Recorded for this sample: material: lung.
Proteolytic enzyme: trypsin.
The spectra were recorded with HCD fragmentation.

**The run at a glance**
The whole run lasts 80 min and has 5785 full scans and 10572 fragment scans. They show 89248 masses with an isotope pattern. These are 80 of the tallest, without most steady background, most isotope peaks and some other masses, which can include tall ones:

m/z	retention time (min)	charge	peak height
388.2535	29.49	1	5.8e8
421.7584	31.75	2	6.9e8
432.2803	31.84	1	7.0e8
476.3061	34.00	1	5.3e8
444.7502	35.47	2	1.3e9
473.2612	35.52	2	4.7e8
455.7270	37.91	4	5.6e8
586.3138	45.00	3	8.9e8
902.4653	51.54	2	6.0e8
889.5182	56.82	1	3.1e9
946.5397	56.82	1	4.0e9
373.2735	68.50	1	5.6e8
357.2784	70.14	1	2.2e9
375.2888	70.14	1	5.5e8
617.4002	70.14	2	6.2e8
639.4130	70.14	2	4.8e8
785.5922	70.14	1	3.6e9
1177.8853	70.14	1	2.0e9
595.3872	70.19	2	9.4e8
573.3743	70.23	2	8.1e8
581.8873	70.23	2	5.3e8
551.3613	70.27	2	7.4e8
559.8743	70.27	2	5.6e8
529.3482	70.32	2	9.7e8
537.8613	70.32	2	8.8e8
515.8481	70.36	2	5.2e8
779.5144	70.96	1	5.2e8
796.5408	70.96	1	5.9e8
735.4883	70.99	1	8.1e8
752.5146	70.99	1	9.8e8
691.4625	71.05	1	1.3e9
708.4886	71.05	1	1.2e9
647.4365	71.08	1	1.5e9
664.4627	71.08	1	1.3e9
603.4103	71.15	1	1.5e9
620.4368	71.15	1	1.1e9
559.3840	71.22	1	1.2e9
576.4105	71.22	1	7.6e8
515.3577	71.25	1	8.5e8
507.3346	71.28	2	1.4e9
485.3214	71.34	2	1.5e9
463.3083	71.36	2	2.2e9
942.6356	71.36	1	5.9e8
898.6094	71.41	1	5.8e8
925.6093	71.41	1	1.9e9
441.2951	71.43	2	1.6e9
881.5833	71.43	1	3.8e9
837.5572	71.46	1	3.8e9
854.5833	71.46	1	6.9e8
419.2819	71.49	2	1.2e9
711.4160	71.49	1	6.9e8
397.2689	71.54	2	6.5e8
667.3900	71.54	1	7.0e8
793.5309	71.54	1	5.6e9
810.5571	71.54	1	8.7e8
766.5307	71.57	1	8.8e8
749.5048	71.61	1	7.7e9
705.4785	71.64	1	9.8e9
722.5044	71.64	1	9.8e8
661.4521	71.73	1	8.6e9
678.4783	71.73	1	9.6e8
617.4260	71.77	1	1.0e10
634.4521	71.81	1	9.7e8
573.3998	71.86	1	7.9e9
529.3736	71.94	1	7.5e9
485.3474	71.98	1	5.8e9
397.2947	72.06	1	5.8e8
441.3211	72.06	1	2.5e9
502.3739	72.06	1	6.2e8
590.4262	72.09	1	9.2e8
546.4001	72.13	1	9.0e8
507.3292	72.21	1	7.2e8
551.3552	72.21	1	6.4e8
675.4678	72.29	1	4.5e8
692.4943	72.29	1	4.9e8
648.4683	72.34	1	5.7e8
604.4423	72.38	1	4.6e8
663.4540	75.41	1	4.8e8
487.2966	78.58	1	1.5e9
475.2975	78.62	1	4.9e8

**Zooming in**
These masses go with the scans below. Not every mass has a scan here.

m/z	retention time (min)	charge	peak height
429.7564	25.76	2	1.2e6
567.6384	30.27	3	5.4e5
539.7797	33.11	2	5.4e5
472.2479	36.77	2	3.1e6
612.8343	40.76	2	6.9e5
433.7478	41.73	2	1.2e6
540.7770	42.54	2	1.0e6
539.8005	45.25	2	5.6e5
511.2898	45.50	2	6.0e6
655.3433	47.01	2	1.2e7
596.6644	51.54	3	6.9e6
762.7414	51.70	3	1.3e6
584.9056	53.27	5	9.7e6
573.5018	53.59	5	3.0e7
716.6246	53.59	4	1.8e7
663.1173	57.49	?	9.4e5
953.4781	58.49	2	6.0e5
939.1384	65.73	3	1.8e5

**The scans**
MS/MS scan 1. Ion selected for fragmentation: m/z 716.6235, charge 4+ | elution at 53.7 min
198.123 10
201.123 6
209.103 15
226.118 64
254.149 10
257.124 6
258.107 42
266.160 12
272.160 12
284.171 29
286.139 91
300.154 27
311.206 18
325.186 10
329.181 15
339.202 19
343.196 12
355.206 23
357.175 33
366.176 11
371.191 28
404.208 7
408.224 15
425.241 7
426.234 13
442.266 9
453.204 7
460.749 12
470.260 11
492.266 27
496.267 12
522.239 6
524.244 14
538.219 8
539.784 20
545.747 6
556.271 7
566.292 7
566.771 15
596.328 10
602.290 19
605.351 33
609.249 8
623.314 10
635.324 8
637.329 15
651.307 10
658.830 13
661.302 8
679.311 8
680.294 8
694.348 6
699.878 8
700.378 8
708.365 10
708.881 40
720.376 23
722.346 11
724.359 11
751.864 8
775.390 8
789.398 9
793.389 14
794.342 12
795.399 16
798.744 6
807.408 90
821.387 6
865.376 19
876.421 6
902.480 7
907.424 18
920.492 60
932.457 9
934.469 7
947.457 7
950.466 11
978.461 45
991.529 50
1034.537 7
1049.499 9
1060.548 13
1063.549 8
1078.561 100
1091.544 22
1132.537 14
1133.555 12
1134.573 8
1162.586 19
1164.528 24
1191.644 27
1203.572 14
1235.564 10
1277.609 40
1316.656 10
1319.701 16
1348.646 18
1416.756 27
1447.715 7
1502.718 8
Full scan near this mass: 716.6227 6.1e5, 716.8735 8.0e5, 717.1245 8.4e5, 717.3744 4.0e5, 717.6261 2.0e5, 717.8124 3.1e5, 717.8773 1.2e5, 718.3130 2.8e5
Sequence: VADALANAAGHLDDLPGALSALSDLHAHK (confidence 0.99)
Matched peaks:
201.123	internal LS
209.103	internal HA
226.118	internal PGA
254.149	internal ALS-H2O
257.124	internal ANA
258.107	internal ADA
266.160	y(2)-H2O
272.160	internal ALS
284.171	y(2)
286.139	b(3)
300.154	internal DAL
329.181	a(4)
339.202	internal LPGA
343.196	internal ALSA
355.206	y(3)
357.175	b(4)
366.176	internal HLD
371.191	internal ADAL
404.208	y(7)++
426.234	internal PGALS
442.266	a(5)
460.749	y(8)++
470.260	b(5)
492.266	y(4)
496.267	y(9)++
539.784	y(10)++
596.328	y(11)++
605.351	y(5)
637.329	b(7)-H2O
699.878	y(14)-H2O++
700.378	y(14)-H2O++ isotope
708.365	b(8)-H2O
708.881	y(14)++
720.376	y(6)
724.359	b(15)++
789.398	y(7)-H2O
798.744	y(24)+++
807.408	y(7)
902.480	y(8)-H2O
920.492	y(8)
991.529	y(9)
1060.548	y(10)-H2O
1063.549	b(23)-H2O++
1078.561	y(10)
1191.644	y(11)
1319.701	y(13)
1416.756	y(14)
1447.715	b(15)

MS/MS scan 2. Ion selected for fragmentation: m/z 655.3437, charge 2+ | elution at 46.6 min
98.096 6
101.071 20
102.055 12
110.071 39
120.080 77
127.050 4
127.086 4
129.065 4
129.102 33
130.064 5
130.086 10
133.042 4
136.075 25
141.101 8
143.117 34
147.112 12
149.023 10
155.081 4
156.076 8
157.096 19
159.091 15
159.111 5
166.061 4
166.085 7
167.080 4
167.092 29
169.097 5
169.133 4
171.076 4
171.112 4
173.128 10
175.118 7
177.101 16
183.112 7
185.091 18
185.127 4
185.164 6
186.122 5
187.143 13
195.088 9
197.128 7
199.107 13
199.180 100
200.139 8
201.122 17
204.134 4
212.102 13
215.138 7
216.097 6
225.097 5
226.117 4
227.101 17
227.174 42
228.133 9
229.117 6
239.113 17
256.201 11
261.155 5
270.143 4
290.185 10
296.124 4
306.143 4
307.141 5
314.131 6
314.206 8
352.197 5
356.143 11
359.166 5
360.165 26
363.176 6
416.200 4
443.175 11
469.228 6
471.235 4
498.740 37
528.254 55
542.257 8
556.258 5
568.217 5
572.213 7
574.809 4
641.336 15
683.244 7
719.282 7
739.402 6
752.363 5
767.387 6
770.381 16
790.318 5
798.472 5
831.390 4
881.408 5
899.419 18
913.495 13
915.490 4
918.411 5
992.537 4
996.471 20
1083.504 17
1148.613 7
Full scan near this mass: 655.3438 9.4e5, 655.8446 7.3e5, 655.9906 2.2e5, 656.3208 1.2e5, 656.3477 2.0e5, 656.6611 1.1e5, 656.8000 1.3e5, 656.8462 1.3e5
Sequence: LISPEELPAHFG (confidence 0.99)
Matched peaks:
102.055	Imm-E
110.071	Imm-H
120.080	Imm-F
141.101	internal PA-CO
157.096	internal SP-CO
167.080	internal SP-H2O
169.097	internal PA
173.128	internal IS-CO
183.112	internal IS-H2O
185.091	internal SP
199.107	internal PE-CO
199.180	a(2)
201.122	internal IS
227.101	internal PE
227.174	b(2)
296.124	internal SPE-H2O
314.131	internal SPE
314.206	b(3)
356.143	internal PEE
360.165	y(3)
443.175	internal SPEE
469.228	internal PEEL
498.740	y(9)++
528.254	y(5)
542.257	y(10)++
641.336	y(6)
752.363	y(7)-H2O
770.381	y(7)
881.408	y(8)-H2O
899.419	y(8)
996.471	y(9)
1083.504	y(10)

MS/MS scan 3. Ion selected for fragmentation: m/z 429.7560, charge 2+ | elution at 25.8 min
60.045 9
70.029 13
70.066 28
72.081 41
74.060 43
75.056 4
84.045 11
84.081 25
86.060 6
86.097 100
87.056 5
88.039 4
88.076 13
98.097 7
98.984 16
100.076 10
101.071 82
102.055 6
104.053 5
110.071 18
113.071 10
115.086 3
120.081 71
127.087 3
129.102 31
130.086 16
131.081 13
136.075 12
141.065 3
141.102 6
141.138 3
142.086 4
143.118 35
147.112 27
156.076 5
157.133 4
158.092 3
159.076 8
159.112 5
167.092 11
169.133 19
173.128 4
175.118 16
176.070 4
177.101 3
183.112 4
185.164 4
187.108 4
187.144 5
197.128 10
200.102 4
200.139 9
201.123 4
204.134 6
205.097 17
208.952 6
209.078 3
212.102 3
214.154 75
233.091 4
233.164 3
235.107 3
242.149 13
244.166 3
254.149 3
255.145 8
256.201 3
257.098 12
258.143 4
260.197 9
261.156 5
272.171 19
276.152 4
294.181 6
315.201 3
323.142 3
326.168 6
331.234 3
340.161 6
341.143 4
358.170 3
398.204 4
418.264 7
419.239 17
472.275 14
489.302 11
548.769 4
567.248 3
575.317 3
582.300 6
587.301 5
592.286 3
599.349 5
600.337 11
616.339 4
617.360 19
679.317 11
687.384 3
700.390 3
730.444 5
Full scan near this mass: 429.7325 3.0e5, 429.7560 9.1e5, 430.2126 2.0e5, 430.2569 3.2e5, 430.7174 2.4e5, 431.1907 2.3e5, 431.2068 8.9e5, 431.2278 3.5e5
Sequence: [Carbamidomethyl]-ALQASALK (confidence 0.85)
Matched peaks:
60.045	Imm-S
84.045	Imm-Q-NH3
84.081	Imm-K-NH3
86.097	Imm-L/I
101.071	a(1)
129.102	y(1)-H2O
130.086	y(1)-NH3
147.112	y(1)
201.123	y(4)-NH3++
214.154	a(2)
242.149	b(2)
260.197	y(2)
331.234	y(3)
358.170	internal QASA
418.264	y(4)
472.275	y(5)-NH3
489.302	y(5)
599.349	y(6)-H2O
600.337	y(6)-NH3
617.360	y(6)
730.444	y(7)

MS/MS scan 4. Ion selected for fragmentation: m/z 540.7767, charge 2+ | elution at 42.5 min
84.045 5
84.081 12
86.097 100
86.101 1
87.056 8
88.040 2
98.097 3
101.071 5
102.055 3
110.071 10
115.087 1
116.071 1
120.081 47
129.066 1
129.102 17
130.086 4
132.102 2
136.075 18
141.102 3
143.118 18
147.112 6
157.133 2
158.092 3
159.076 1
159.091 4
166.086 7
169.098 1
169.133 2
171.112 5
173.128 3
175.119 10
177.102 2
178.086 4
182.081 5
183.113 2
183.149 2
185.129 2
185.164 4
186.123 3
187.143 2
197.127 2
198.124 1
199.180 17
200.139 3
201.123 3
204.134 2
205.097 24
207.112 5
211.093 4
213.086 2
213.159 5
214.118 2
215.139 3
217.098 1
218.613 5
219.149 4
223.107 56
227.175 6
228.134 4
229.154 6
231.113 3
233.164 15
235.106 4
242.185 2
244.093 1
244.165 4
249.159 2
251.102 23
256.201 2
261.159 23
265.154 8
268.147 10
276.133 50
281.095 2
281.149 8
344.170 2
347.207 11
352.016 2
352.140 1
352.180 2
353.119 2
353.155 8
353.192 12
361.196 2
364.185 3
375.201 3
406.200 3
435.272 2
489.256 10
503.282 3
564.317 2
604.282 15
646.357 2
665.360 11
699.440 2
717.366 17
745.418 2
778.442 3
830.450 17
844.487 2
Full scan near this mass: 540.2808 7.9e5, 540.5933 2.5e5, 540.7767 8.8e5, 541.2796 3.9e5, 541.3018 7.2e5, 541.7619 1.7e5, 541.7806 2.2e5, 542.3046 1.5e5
Sequence: SYLIDQWR (confidence 0.99)
Matched peaks:
84.045	Imm-Q-NH3
86.097	Imm-L/I
88.040	Imm-D
101.071	Imm-Q
136.075	Imm-Y
158.092	y(1)-NH3
159.091	Imm-W
175.119	y(1)
223.107	a(2)
251.102	b(2)
344.170	y(2)-NH3
361.196	y(2)
364.185	b(3)
489.256	y(3)
604.282	y(4)
717.366	y(5)
830.450	y(6)

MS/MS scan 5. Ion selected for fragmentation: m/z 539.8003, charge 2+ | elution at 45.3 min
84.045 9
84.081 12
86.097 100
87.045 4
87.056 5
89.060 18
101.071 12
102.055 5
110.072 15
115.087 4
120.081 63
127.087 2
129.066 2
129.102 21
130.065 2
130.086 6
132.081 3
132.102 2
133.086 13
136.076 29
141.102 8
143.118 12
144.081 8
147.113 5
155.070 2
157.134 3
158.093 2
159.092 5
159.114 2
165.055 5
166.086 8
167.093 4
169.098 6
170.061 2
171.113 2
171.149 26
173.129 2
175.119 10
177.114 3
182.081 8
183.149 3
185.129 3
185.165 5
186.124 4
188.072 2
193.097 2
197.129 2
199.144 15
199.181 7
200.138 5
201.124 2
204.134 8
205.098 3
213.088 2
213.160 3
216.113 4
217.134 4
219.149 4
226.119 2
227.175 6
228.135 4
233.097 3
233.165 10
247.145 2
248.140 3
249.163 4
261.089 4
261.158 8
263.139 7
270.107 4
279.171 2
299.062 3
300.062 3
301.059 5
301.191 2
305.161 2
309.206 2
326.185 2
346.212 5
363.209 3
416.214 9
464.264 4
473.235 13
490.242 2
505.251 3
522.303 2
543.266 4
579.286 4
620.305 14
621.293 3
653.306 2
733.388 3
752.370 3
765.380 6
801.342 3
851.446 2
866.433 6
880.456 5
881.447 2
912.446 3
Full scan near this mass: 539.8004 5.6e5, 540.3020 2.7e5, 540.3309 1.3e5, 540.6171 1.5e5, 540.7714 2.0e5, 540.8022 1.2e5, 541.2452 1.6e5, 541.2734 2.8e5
Sequence: VVFIFGPD[Carbamidomethyl]K (confidence 0.75)
Matched peaks:
84.081	Imm-K-NH3
86.097	Imm-L/I
120.081	Imm-F
129.102	y(1)-H2O
130.086	y(1)-NH3
147.113	y(1)
171.149	a(2)
199.144	b(2)
346.212	b(3)
416.214	y(3)
473.235	y(4)
620.305	y(5)
733.388	y(6)
880.456	y(7)

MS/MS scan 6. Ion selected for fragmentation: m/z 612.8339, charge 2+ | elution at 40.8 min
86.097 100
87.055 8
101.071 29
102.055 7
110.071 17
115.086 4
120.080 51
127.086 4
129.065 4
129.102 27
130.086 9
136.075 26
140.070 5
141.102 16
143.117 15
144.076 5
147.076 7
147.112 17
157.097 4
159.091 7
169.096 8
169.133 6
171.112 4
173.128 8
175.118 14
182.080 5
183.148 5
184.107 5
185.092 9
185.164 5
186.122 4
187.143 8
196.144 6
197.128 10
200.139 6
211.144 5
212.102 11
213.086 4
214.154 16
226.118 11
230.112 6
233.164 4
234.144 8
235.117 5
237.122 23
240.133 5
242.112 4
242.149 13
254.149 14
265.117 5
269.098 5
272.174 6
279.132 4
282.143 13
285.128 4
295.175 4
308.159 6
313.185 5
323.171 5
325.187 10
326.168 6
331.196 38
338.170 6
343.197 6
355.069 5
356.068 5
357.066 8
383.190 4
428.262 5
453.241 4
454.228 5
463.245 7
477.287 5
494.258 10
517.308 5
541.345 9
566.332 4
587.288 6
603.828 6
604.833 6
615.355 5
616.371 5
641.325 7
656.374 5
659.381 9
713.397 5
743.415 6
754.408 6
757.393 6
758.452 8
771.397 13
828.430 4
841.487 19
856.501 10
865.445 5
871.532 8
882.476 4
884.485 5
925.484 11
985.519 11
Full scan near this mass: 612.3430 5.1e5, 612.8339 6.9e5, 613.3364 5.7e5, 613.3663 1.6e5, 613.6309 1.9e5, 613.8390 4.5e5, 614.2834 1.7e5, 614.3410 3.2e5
Sequence: QTIQIFYPSK (confidence 0.99)
Matched peaks:
86.097	Imm-L/I
101.071	a(1)
120.080	Imm-F
129.102	y(1)-H2O
130.086	y(1)-NH3
136.075	Imm-Y
147.112	y(1)
212.102	b(2)-H2O
213.086	b(2)-NH3
230.112	b(2)
234.144	y(2)
313.185	y(3)-H2O
325.187	b(3)-H2O
326.168	b(3)-NH3
331.196	y(3)
343.197	b(3)
453.241	b(4)-H2O
454.228	b(4)-NH3
494.258	y(4)
566.332	b(5)-H2O
603.828	prec-H2O++
641.325	y(5)
713.397	b(6)-H2O
754.408	y(6)
865.445	y(7)-NH3
882.476	y(7)

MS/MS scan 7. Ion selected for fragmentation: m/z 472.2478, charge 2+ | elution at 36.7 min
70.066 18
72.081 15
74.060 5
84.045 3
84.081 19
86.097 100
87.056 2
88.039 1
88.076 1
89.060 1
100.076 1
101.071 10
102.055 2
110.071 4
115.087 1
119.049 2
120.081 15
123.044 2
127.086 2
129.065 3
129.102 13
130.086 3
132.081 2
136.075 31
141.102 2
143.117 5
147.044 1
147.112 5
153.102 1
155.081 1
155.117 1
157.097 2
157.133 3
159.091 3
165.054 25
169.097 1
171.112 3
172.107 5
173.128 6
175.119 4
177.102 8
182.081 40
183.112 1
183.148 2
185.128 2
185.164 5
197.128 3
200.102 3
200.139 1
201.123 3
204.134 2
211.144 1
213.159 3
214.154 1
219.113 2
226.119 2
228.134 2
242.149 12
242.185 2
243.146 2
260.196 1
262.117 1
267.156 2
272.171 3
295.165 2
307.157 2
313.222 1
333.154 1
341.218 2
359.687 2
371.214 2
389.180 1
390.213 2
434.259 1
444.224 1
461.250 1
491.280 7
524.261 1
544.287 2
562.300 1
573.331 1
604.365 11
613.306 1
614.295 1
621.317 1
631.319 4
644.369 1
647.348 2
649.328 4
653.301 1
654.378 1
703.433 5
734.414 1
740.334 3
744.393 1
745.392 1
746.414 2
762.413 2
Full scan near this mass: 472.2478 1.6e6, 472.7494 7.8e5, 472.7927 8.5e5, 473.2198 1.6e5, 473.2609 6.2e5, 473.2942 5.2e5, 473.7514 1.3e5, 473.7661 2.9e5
Sequence: KNFATSLY (confidence 0.99)
Matched peaks:
74.060	Imm-T
84.081	Imm-K-NH3
86.097	Imm-L/I
87.056	Imm-N
120.081	Imm-F
136.075	Imm-Y
173.128	internal SL-CO
182.081	y(1)
183.112	internal SL-H2O
201.123	internal SL
219.113	internal FA
226.119	b(2)-NH3
243.146	b(2)
262.117	internal NF
295.165	y(2)
333.154	internal NFA
390.213	b(3)
444.224	b(4)-NH3
461.250	b(4)
544.287	b(5)-H2O
562.300	b(5)
631.319	b(6)-H2O
649.328	b(6)
734.414	a(7)
745.392	b(7)-NH3
762.413	b(7)

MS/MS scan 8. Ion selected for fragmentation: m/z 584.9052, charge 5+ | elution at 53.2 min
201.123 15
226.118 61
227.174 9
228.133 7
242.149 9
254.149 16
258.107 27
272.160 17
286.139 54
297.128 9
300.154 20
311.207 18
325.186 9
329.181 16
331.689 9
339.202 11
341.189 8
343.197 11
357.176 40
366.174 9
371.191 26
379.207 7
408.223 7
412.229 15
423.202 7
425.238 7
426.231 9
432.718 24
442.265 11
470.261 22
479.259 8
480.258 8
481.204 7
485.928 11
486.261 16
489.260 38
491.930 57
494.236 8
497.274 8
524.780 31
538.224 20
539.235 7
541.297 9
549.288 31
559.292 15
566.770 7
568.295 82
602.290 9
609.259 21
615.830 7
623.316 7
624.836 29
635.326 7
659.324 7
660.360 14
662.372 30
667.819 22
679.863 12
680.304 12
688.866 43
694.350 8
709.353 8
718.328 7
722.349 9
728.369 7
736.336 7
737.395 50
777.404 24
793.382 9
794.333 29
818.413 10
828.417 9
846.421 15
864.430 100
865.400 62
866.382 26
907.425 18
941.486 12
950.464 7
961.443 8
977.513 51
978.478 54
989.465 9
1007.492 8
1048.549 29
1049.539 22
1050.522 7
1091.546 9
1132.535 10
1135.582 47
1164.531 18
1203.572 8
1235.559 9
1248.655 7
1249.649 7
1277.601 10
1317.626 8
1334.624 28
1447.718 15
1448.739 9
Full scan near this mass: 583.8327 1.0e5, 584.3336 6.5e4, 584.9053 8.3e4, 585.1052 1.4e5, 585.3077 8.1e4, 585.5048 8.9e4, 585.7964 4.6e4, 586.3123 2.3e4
Relative to scan 1, the neutral mass is about 57.02 Da heavier. Recurring here: that scan's b(3), b(4), b(5) and b(15). Shifted by that mass: scan 1's y(2) to 341.189, y(3) to 412.229, y(4) to 549.288, y(5) to 662.372, y(6) to 777.404.
Sequence: VADALANAAGHLDDLPGALSALSDLHAH[Carbamidomethyl]K (confidence 0.70)
Matched peaks:
201.123	internal LS
226.118	internal PGA
242.149	internal GAL
254.149	internal ALS-H2O
258.107	internal ADA
272.160	internal ALS
286.139	b(3)
300.154	internal DAL
329.181	a(4)
331.689	y(5)++
339.202	internal LPGA
341.189	y(2)
343.197	internal ALSA
357.176	b(4)
366.174	internal HLD
371.191	internal ADAL
379.207	internal AGHL
412.229	y(3)
426.231	internal PGALS
432.718	y(7)++
442.265	a(5)
470.261	b(5)
480.258	y(8)-H2O++
481.204	internal HLDD
489.260	y(8)++
491.930	y(14)+++
497.274	internal PGALSA
524.780	y(9)++
541.297	b(6)
549.288	y(4)
559.292	y(10)-H2O++
568.295	y(10)++
615.830	y(11)-H2O++
624.836	y(11)++
660.360	y(12)++
662.372	y(5)
667.819	b(14)++
679.863	y(13)-H2O++
688.866	y(13)++
709.353	b(8)-NH3
737.395	y(14)++
777.404	y(6)
846.421	y(7)-H2O
864.430	y(7)
977.513	y(8)
1048.549	y(9)
1135.582	y(10)
1248.655	y(11)
1249.649	y(11) isotope
1334.624	b(14)
1447.718	b(15)

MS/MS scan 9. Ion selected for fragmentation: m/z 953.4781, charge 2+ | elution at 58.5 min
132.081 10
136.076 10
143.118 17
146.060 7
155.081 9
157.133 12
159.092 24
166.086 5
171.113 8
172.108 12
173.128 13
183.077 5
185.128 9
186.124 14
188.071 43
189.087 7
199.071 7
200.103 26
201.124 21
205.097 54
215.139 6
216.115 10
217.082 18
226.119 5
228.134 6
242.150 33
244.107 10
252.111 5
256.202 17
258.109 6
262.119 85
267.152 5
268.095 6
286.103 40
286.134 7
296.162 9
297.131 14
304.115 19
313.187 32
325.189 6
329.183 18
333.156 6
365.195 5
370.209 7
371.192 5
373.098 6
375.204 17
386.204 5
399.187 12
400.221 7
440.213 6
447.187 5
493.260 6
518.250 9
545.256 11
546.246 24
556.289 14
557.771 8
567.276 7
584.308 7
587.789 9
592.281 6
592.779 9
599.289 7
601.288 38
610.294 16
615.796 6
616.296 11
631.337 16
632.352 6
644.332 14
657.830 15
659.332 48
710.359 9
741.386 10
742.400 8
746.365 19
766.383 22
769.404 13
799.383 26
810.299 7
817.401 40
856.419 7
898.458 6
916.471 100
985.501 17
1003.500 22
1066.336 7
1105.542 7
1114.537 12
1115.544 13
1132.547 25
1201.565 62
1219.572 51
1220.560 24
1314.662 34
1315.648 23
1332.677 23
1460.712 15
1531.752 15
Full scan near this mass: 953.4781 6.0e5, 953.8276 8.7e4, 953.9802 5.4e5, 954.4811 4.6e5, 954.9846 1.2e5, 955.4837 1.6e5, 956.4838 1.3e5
Sequence: FFNHLSAVSESIQALGW (confidence 0.99)
Matched peaks:
143.118	internal AV-CO
157.133	internal AL-CO
159.092	Imm-W
171.113	internal AV
172.108	internal QA-CO
173.128	internal LS-CO
185.128	internal AL
189.087	internal SE-CO
199.071	internal SE-H2O
200.103	internal QA
201.124	internal LS
205.097	y(1)
217.082	internal SE
242.150	internal IQ
244.107	y(2)-H2O
252.111	internal NH
262.119	y(2)
267.152	a(2)
286.103	internal SES-H2O
304.115	internal SES
313.187	internal IQA
329.183	internal SIQ
365.195	internal NHL
370.209	internal QALG
375.204	y(3)
400.221	internal SIQA
518.250	a(4)
546.246	b(4)
557.771	b(10)-H2O++
601.288	b(11)-H2O++
610.294	b(11)++
631.337	a(5)
657.830	b(12)-H2O++
659.332	b(5)
746.365	b(6)
766.383	b(14)++
799.383	b(7)-H2O
817.401	b(7)
898.458	b(8)-H2O
916.471	b(8)
985.501	b(9)-H2O
1003.500	b(9)
1114.537	b(10)-H2O
1115.544	b(10)-H2O isotope
1132.547	b(10)
1201.565	b(11)-H2O
1219.572	b(11)
1314.662	b(12)-H2O
1315.648	b(12)-NH3
1460.712	b(13)
1531.752	b(14)

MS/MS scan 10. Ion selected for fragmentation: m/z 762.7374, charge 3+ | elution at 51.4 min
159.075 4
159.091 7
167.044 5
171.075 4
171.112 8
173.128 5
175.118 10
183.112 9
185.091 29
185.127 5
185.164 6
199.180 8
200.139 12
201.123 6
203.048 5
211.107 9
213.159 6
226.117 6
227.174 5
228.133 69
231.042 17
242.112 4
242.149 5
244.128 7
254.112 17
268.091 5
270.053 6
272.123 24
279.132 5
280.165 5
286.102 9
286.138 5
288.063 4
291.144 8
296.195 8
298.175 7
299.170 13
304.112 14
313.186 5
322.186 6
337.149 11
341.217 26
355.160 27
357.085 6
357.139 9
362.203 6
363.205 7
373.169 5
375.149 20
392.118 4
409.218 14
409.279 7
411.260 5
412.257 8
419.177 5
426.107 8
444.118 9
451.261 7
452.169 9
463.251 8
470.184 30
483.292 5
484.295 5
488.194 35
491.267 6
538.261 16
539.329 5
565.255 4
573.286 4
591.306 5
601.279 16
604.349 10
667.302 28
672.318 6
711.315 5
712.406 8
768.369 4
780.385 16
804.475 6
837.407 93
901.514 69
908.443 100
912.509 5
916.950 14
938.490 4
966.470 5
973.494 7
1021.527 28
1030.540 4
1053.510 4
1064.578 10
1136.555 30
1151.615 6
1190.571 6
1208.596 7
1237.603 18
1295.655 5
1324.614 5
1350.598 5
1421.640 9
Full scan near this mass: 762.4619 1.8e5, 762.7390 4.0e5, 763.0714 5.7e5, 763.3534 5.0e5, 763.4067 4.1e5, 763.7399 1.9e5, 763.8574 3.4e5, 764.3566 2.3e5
Sequence: LNLIGGLAIAC[Carbamidomethyl]HDSFIQTSQK (confidence 0.99)
Matched peaks:
200.139	a(2)
211.107	b(2)-NH3
228.133	b(2)
242.149	internal GLA
299.170	internal GGLA
341.217	b(3)
362.203	y(3)
463.251	y(4)
591.306	y(5)
667.302	y(11)-NH3++
711.315	y(12)++
908.443	y(17)-NH3++
916.950	y(17)++
938.490	y(8)
973.494	y(18)++
1021.527	y(19)-NH3++
1053.510	y(9)
1190.571	y(10)
1350.598	y(11)
1421.640	y(12)

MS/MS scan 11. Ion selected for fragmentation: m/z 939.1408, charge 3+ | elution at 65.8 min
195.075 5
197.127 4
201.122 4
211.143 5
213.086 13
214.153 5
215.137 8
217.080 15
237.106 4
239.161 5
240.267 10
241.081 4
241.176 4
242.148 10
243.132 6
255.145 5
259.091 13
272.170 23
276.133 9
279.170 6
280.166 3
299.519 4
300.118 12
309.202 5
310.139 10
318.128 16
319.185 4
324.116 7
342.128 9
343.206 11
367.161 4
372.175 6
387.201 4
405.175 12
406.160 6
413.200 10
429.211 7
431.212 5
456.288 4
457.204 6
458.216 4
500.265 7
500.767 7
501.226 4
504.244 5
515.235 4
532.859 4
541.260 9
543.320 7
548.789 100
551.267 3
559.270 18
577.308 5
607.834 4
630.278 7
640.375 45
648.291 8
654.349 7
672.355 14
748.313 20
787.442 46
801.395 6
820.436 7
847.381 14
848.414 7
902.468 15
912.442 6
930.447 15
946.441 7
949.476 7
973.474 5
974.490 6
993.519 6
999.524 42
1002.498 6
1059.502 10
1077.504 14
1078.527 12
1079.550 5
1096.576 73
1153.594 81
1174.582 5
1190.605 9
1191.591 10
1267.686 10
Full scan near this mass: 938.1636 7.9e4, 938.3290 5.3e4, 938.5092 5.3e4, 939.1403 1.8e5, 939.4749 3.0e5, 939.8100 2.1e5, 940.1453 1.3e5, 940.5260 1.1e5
Sequence: TDTLQIEEFLEETLGPPDFPSLAPR (confidence 0.99)
Matched peaks:
197.127	internal TL-H2O
201.122	internal SL
213.086	internal PD
214.153	internal LQ-CO
215.137	internal TL
217.080	b(2)
241.081	internal EE-H2O
242.148	internal LQ
243.132	internal IE
255.145	y(2)-NH3
259.091	internal EE
272.170	y(2)
300.118	b(3)-H2O
310.139	internal PPD
318.128	b(3)
343.206	y(3)
367.161	internal GPPD
372.175	internal IEE
406.160	internal EEF
413.200	b(4)-H2O
431.212	b(4)
456.288	y(4)
457.204	internal PPDF
500.265	y(9)++
500.767	y(9)++ isotope
541.260	b(5)-H2O
543.320	y(5)
548.789	y(10)++
559.270	b(5)
577.308	y(11)++
640.375	y(6)
654.349	b(6)-H2O
672.355	b(6)
787.442	y(7)
801.395	b(7)
902.468	y(8)
930.447	b(8)
999.524	y(9)
1059.502	b(9)-H2O
1077.504	b(9)
1079.550	y(10)-NH3
1096.576	y(10)
1153.594	y(11)

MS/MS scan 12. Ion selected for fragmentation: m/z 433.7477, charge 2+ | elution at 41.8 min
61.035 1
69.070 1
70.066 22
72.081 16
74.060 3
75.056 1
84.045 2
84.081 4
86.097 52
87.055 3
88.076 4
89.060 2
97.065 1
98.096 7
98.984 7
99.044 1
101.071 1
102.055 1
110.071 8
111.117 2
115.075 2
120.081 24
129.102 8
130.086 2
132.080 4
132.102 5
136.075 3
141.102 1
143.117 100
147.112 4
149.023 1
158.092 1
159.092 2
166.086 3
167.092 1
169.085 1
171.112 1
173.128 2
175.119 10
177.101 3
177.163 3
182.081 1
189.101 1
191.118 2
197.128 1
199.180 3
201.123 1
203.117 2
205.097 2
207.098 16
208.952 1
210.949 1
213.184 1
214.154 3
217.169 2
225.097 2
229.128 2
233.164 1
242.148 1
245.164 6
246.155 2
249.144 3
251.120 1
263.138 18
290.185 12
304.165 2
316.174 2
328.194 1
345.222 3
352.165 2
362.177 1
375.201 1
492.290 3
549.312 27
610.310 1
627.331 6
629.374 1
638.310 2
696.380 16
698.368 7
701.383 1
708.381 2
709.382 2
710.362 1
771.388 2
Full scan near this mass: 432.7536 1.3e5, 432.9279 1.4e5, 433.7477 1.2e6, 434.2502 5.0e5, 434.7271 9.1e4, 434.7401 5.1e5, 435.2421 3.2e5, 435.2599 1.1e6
Sequence: [Carbamidomethyl]-LFGFVAR (confidence 0.90)
Matched peaks:
72.081	Imm-V
86.097	Imm-L/I
120.081	Imm-F
143.117	a(1)
158.092	y(1)-NH3
171.112	b(1)
175.119	y(1)
177.101	internal FG-CO
205.097	internal FG
229.128	y(2)-NH3
246.155	y(2)
290.185	a(2)
304.165	internal GFV
328.194	y(3)-NH3
345.222	y(3)
352.165	internal FGF
375.201	b(3)
492.290	y(4)
549.312	y(5)
696.380	y(6)

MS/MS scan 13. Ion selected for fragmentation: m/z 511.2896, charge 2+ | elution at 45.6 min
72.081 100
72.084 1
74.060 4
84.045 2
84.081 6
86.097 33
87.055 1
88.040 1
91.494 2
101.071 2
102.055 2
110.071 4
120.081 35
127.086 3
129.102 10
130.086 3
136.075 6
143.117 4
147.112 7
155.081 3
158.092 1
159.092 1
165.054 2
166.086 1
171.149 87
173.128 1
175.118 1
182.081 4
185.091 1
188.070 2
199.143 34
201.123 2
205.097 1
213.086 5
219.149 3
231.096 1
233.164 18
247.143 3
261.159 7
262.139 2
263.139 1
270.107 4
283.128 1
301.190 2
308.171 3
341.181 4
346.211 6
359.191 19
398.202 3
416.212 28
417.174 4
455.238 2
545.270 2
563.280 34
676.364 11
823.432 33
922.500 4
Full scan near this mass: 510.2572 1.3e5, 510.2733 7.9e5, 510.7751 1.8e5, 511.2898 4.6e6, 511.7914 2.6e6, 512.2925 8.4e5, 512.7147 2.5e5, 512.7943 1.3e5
Sequence: VVFIFGPDK (confidence 0.99)
Matched peaks:
72.081	Imm-V
84.081	Imm-K-NH3
86.097	Imm-L/I
88.040	Imm-D
120.081	Imm-F
127.086	internal GP-CO
129.102	y(1)-H2O
130.086	y(1)-NH3
147.112	y(1)
155.081	internal GP
171.149	a(2)
185.091	internal PD-CO
199.143	b(2)
205.097	internal FG
213.086	internal PD
219.149	internal VF-CO
233.164	internal FI-CO
247.143	internal VF
261.159	internal FI
262.139	y(2)
270.107	internal GPD
341.181	y(3)-H2O
346.211	b(3)
359.191	y(3)
398.202	y(4)-H2O
416.212	y(4)
417.174	internal FGPD
545.270	y(5)-H2O
563.280	y(5)
676.364	y(6)
823.432	y(7)
922.500	y(8)

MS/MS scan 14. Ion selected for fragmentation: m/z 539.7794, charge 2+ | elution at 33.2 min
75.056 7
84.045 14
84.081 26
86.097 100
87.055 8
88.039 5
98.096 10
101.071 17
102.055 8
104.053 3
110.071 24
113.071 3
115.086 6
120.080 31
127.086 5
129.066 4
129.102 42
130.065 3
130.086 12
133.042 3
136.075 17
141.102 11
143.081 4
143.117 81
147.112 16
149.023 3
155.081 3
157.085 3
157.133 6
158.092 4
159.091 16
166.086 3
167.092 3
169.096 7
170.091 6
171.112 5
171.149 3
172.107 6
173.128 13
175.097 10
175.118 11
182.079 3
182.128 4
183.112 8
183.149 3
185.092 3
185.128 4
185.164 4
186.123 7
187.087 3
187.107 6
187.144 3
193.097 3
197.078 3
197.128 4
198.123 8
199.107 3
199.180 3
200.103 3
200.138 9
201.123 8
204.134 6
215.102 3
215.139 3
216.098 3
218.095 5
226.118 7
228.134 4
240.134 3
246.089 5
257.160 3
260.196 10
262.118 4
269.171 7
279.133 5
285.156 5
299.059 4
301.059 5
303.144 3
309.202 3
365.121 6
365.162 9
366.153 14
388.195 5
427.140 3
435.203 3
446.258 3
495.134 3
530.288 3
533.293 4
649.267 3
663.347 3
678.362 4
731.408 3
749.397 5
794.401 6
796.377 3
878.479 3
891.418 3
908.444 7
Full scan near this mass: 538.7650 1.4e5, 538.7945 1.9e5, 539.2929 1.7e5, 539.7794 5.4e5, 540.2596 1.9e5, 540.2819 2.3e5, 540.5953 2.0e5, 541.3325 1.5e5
Sequence: [Carbamidomethyl]-INNFSADIK (confidence 0.75)
Matched peaks:
84.081	Imm-K-NH3
86.097	Imm-L/I
87.055	Imm-N
88.039	Imm-D
120.080	Imm-F
129.102	y(1)-H2O
130.086	y(1)-NH3
143.117	a(1)
147.112	y(1)
171.112	b(1)
257.160	a(2)
260.196	y(2)
285.156	b(2)
446.258	y(4)
533.293	y(5)
794.401	y(7)
891.418	y(8)-NH3
908.444	y(8)

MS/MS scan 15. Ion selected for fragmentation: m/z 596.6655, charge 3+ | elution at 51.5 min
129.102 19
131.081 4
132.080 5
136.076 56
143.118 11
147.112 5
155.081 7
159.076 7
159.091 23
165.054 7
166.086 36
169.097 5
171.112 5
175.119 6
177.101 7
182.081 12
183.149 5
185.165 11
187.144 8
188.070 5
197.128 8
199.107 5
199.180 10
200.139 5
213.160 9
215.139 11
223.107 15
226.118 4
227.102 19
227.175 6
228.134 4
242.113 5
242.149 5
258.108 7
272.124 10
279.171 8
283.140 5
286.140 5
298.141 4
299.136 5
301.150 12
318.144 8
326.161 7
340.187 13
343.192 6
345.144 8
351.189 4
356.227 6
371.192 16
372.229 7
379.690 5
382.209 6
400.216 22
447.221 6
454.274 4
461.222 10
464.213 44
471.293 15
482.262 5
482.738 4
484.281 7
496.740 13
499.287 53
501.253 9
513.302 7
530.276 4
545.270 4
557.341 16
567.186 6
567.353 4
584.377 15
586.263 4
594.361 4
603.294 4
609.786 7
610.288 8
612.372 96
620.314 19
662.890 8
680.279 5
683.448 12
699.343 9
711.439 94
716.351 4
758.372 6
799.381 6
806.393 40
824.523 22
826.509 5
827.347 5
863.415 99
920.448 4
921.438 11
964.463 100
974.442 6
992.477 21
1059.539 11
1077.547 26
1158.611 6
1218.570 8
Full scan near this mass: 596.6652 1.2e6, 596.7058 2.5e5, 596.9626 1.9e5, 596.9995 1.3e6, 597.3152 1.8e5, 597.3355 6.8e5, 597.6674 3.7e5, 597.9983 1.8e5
Sequence: KGDVVIVLTGWRPGSGF (confidence 0.99)
Matched peaks:
131.081	internal TG-CO
155.081	internal PG
159.076	internal TG
159.091	Imm-W
166.086	y(1)
169.097	b(2)-NH3
185.165	internal VI-CO
187.144	internal LT-CO
197.128	internal LT-H2O
213.160	internal VI
215.139	internal LT
223.107	y(2)
242.113	internal PGS
272.124	internal GDV
283.140	b(3)-H2O
299.136	internal PGSG
301.150	b(3)
356.227	b(7)++
371.192	internal GDVV
382.209	b(4)-H2O
400.216	b(4)
464.213	y(5)
471.293	a(5)
482.262	b(5)-NH3
482.738	y(9)++
499.287	b(5)
501.253	internal TGWR
530.276	y(10)-H2O++
584.377	a(6)
594.361	b(6)-H2O
603.294	y(6)-NH3
612.372	b(6)
620.314	y(6)
662.890	b(12)++
683.448	a(7)
711.439	b(7)
806.393	y(7)
824.523	b(8)
863.415	y(8)
964.463	y(9)
1059.539	y(10)-H2O
1077.547	y(10)
1158.611	y(11)-H2O

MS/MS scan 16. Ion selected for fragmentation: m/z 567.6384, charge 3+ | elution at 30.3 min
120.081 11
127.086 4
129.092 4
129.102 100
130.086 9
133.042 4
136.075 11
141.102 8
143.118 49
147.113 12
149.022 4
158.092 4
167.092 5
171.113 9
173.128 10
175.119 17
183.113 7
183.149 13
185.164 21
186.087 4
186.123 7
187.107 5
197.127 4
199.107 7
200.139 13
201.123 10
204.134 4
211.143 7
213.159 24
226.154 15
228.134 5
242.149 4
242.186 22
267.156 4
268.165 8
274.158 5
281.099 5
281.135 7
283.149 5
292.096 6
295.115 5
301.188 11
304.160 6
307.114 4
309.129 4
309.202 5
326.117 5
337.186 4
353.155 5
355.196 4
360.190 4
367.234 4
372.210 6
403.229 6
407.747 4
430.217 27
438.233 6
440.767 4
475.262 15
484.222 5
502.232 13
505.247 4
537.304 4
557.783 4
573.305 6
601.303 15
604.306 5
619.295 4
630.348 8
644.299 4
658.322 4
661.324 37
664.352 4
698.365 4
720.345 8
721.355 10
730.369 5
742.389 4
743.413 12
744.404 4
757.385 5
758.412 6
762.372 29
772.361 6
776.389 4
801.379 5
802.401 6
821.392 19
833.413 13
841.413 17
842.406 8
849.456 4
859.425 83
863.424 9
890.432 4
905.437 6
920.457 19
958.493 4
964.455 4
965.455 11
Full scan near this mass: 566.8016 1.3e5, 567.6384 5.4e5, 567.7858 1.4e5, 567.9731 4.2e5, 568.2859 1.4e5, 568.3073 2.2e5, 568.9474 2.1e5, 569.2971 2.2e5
Sequence: IKPLGSM[Oxidation]VPTGETQAR (confidence 0.90) / IKP[Oxidation]LGSMVPTGETQAR (confidence 0.10)
These differ only in where the modification sits.
Matched peaks (best match):
158.092	y(1)-NH3
175.119	y(1)
242.186	b(2)
268.165	internal PLG
292.096	internal GSM[Oxidation]
355.196	internal PLGS
372.210	b(7)++
430.217	y(8)++
475.262	y(4)
502.232	internal PLGSM[Oxidation]
601.303	internal PLGSM[Oxidation]V
604.306	y(5)
644.299	y(6)-NH3
661.324	y(6)
664.352	b(13)++
698.365	y(14)-CH4SO++
721.355	y(14)-H2O++
730.369	y(14)++
743.413	b(7)
762.372	y(7)
841.413	y(8)-H2O
842.406	y(8)-NH3
859.425	y(8)
958.493	y(9)

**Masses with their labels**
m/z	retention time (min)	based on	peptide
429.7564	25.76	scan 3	[Carbamidomethyl]-ALQASALK
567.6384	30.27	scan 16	IKPLGSM[Oxidation]VPTGETQAR (site uncertain)
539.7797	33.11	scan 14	[Carbamidomethyl]-INNFSADIK (uncertain)
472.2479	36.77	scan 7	KNFATSLY
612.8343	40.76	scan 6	QTIQIFYPSK
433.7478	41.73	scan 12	[Carbamidomethyl]-LFGFVAR
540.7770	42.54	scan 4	SYLIDQWR
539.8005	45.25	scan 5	VVFIFGPD[Carbamidomethyl]K (uncertain)
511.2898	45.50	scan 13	VVFIFGPDK
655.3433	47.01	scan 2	LISPEELPAHFG
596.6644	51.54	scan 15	KGDVVIVLTGWRPGSGF
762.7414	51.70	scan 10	LNLIGGLAIAC[Carbamidomethyl]HDSFIQTSQK
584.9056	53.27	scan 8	VADALANAAGHLDDLPGALSALSDLHAH[Carbamidomethyl]K (uncertain)
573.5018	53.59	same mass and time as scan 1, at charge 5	VADALANAAGHLDDLPGALSALSDLHAHK
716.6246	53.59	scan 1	VADALANAAGHLDDLPGALSALSDLHAHK
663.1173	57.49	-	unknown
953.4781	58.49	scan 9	FFNHLSAVSESIQALGW
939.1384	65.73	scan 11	TDTLQIEEFLEETLGPPDFPSLAPR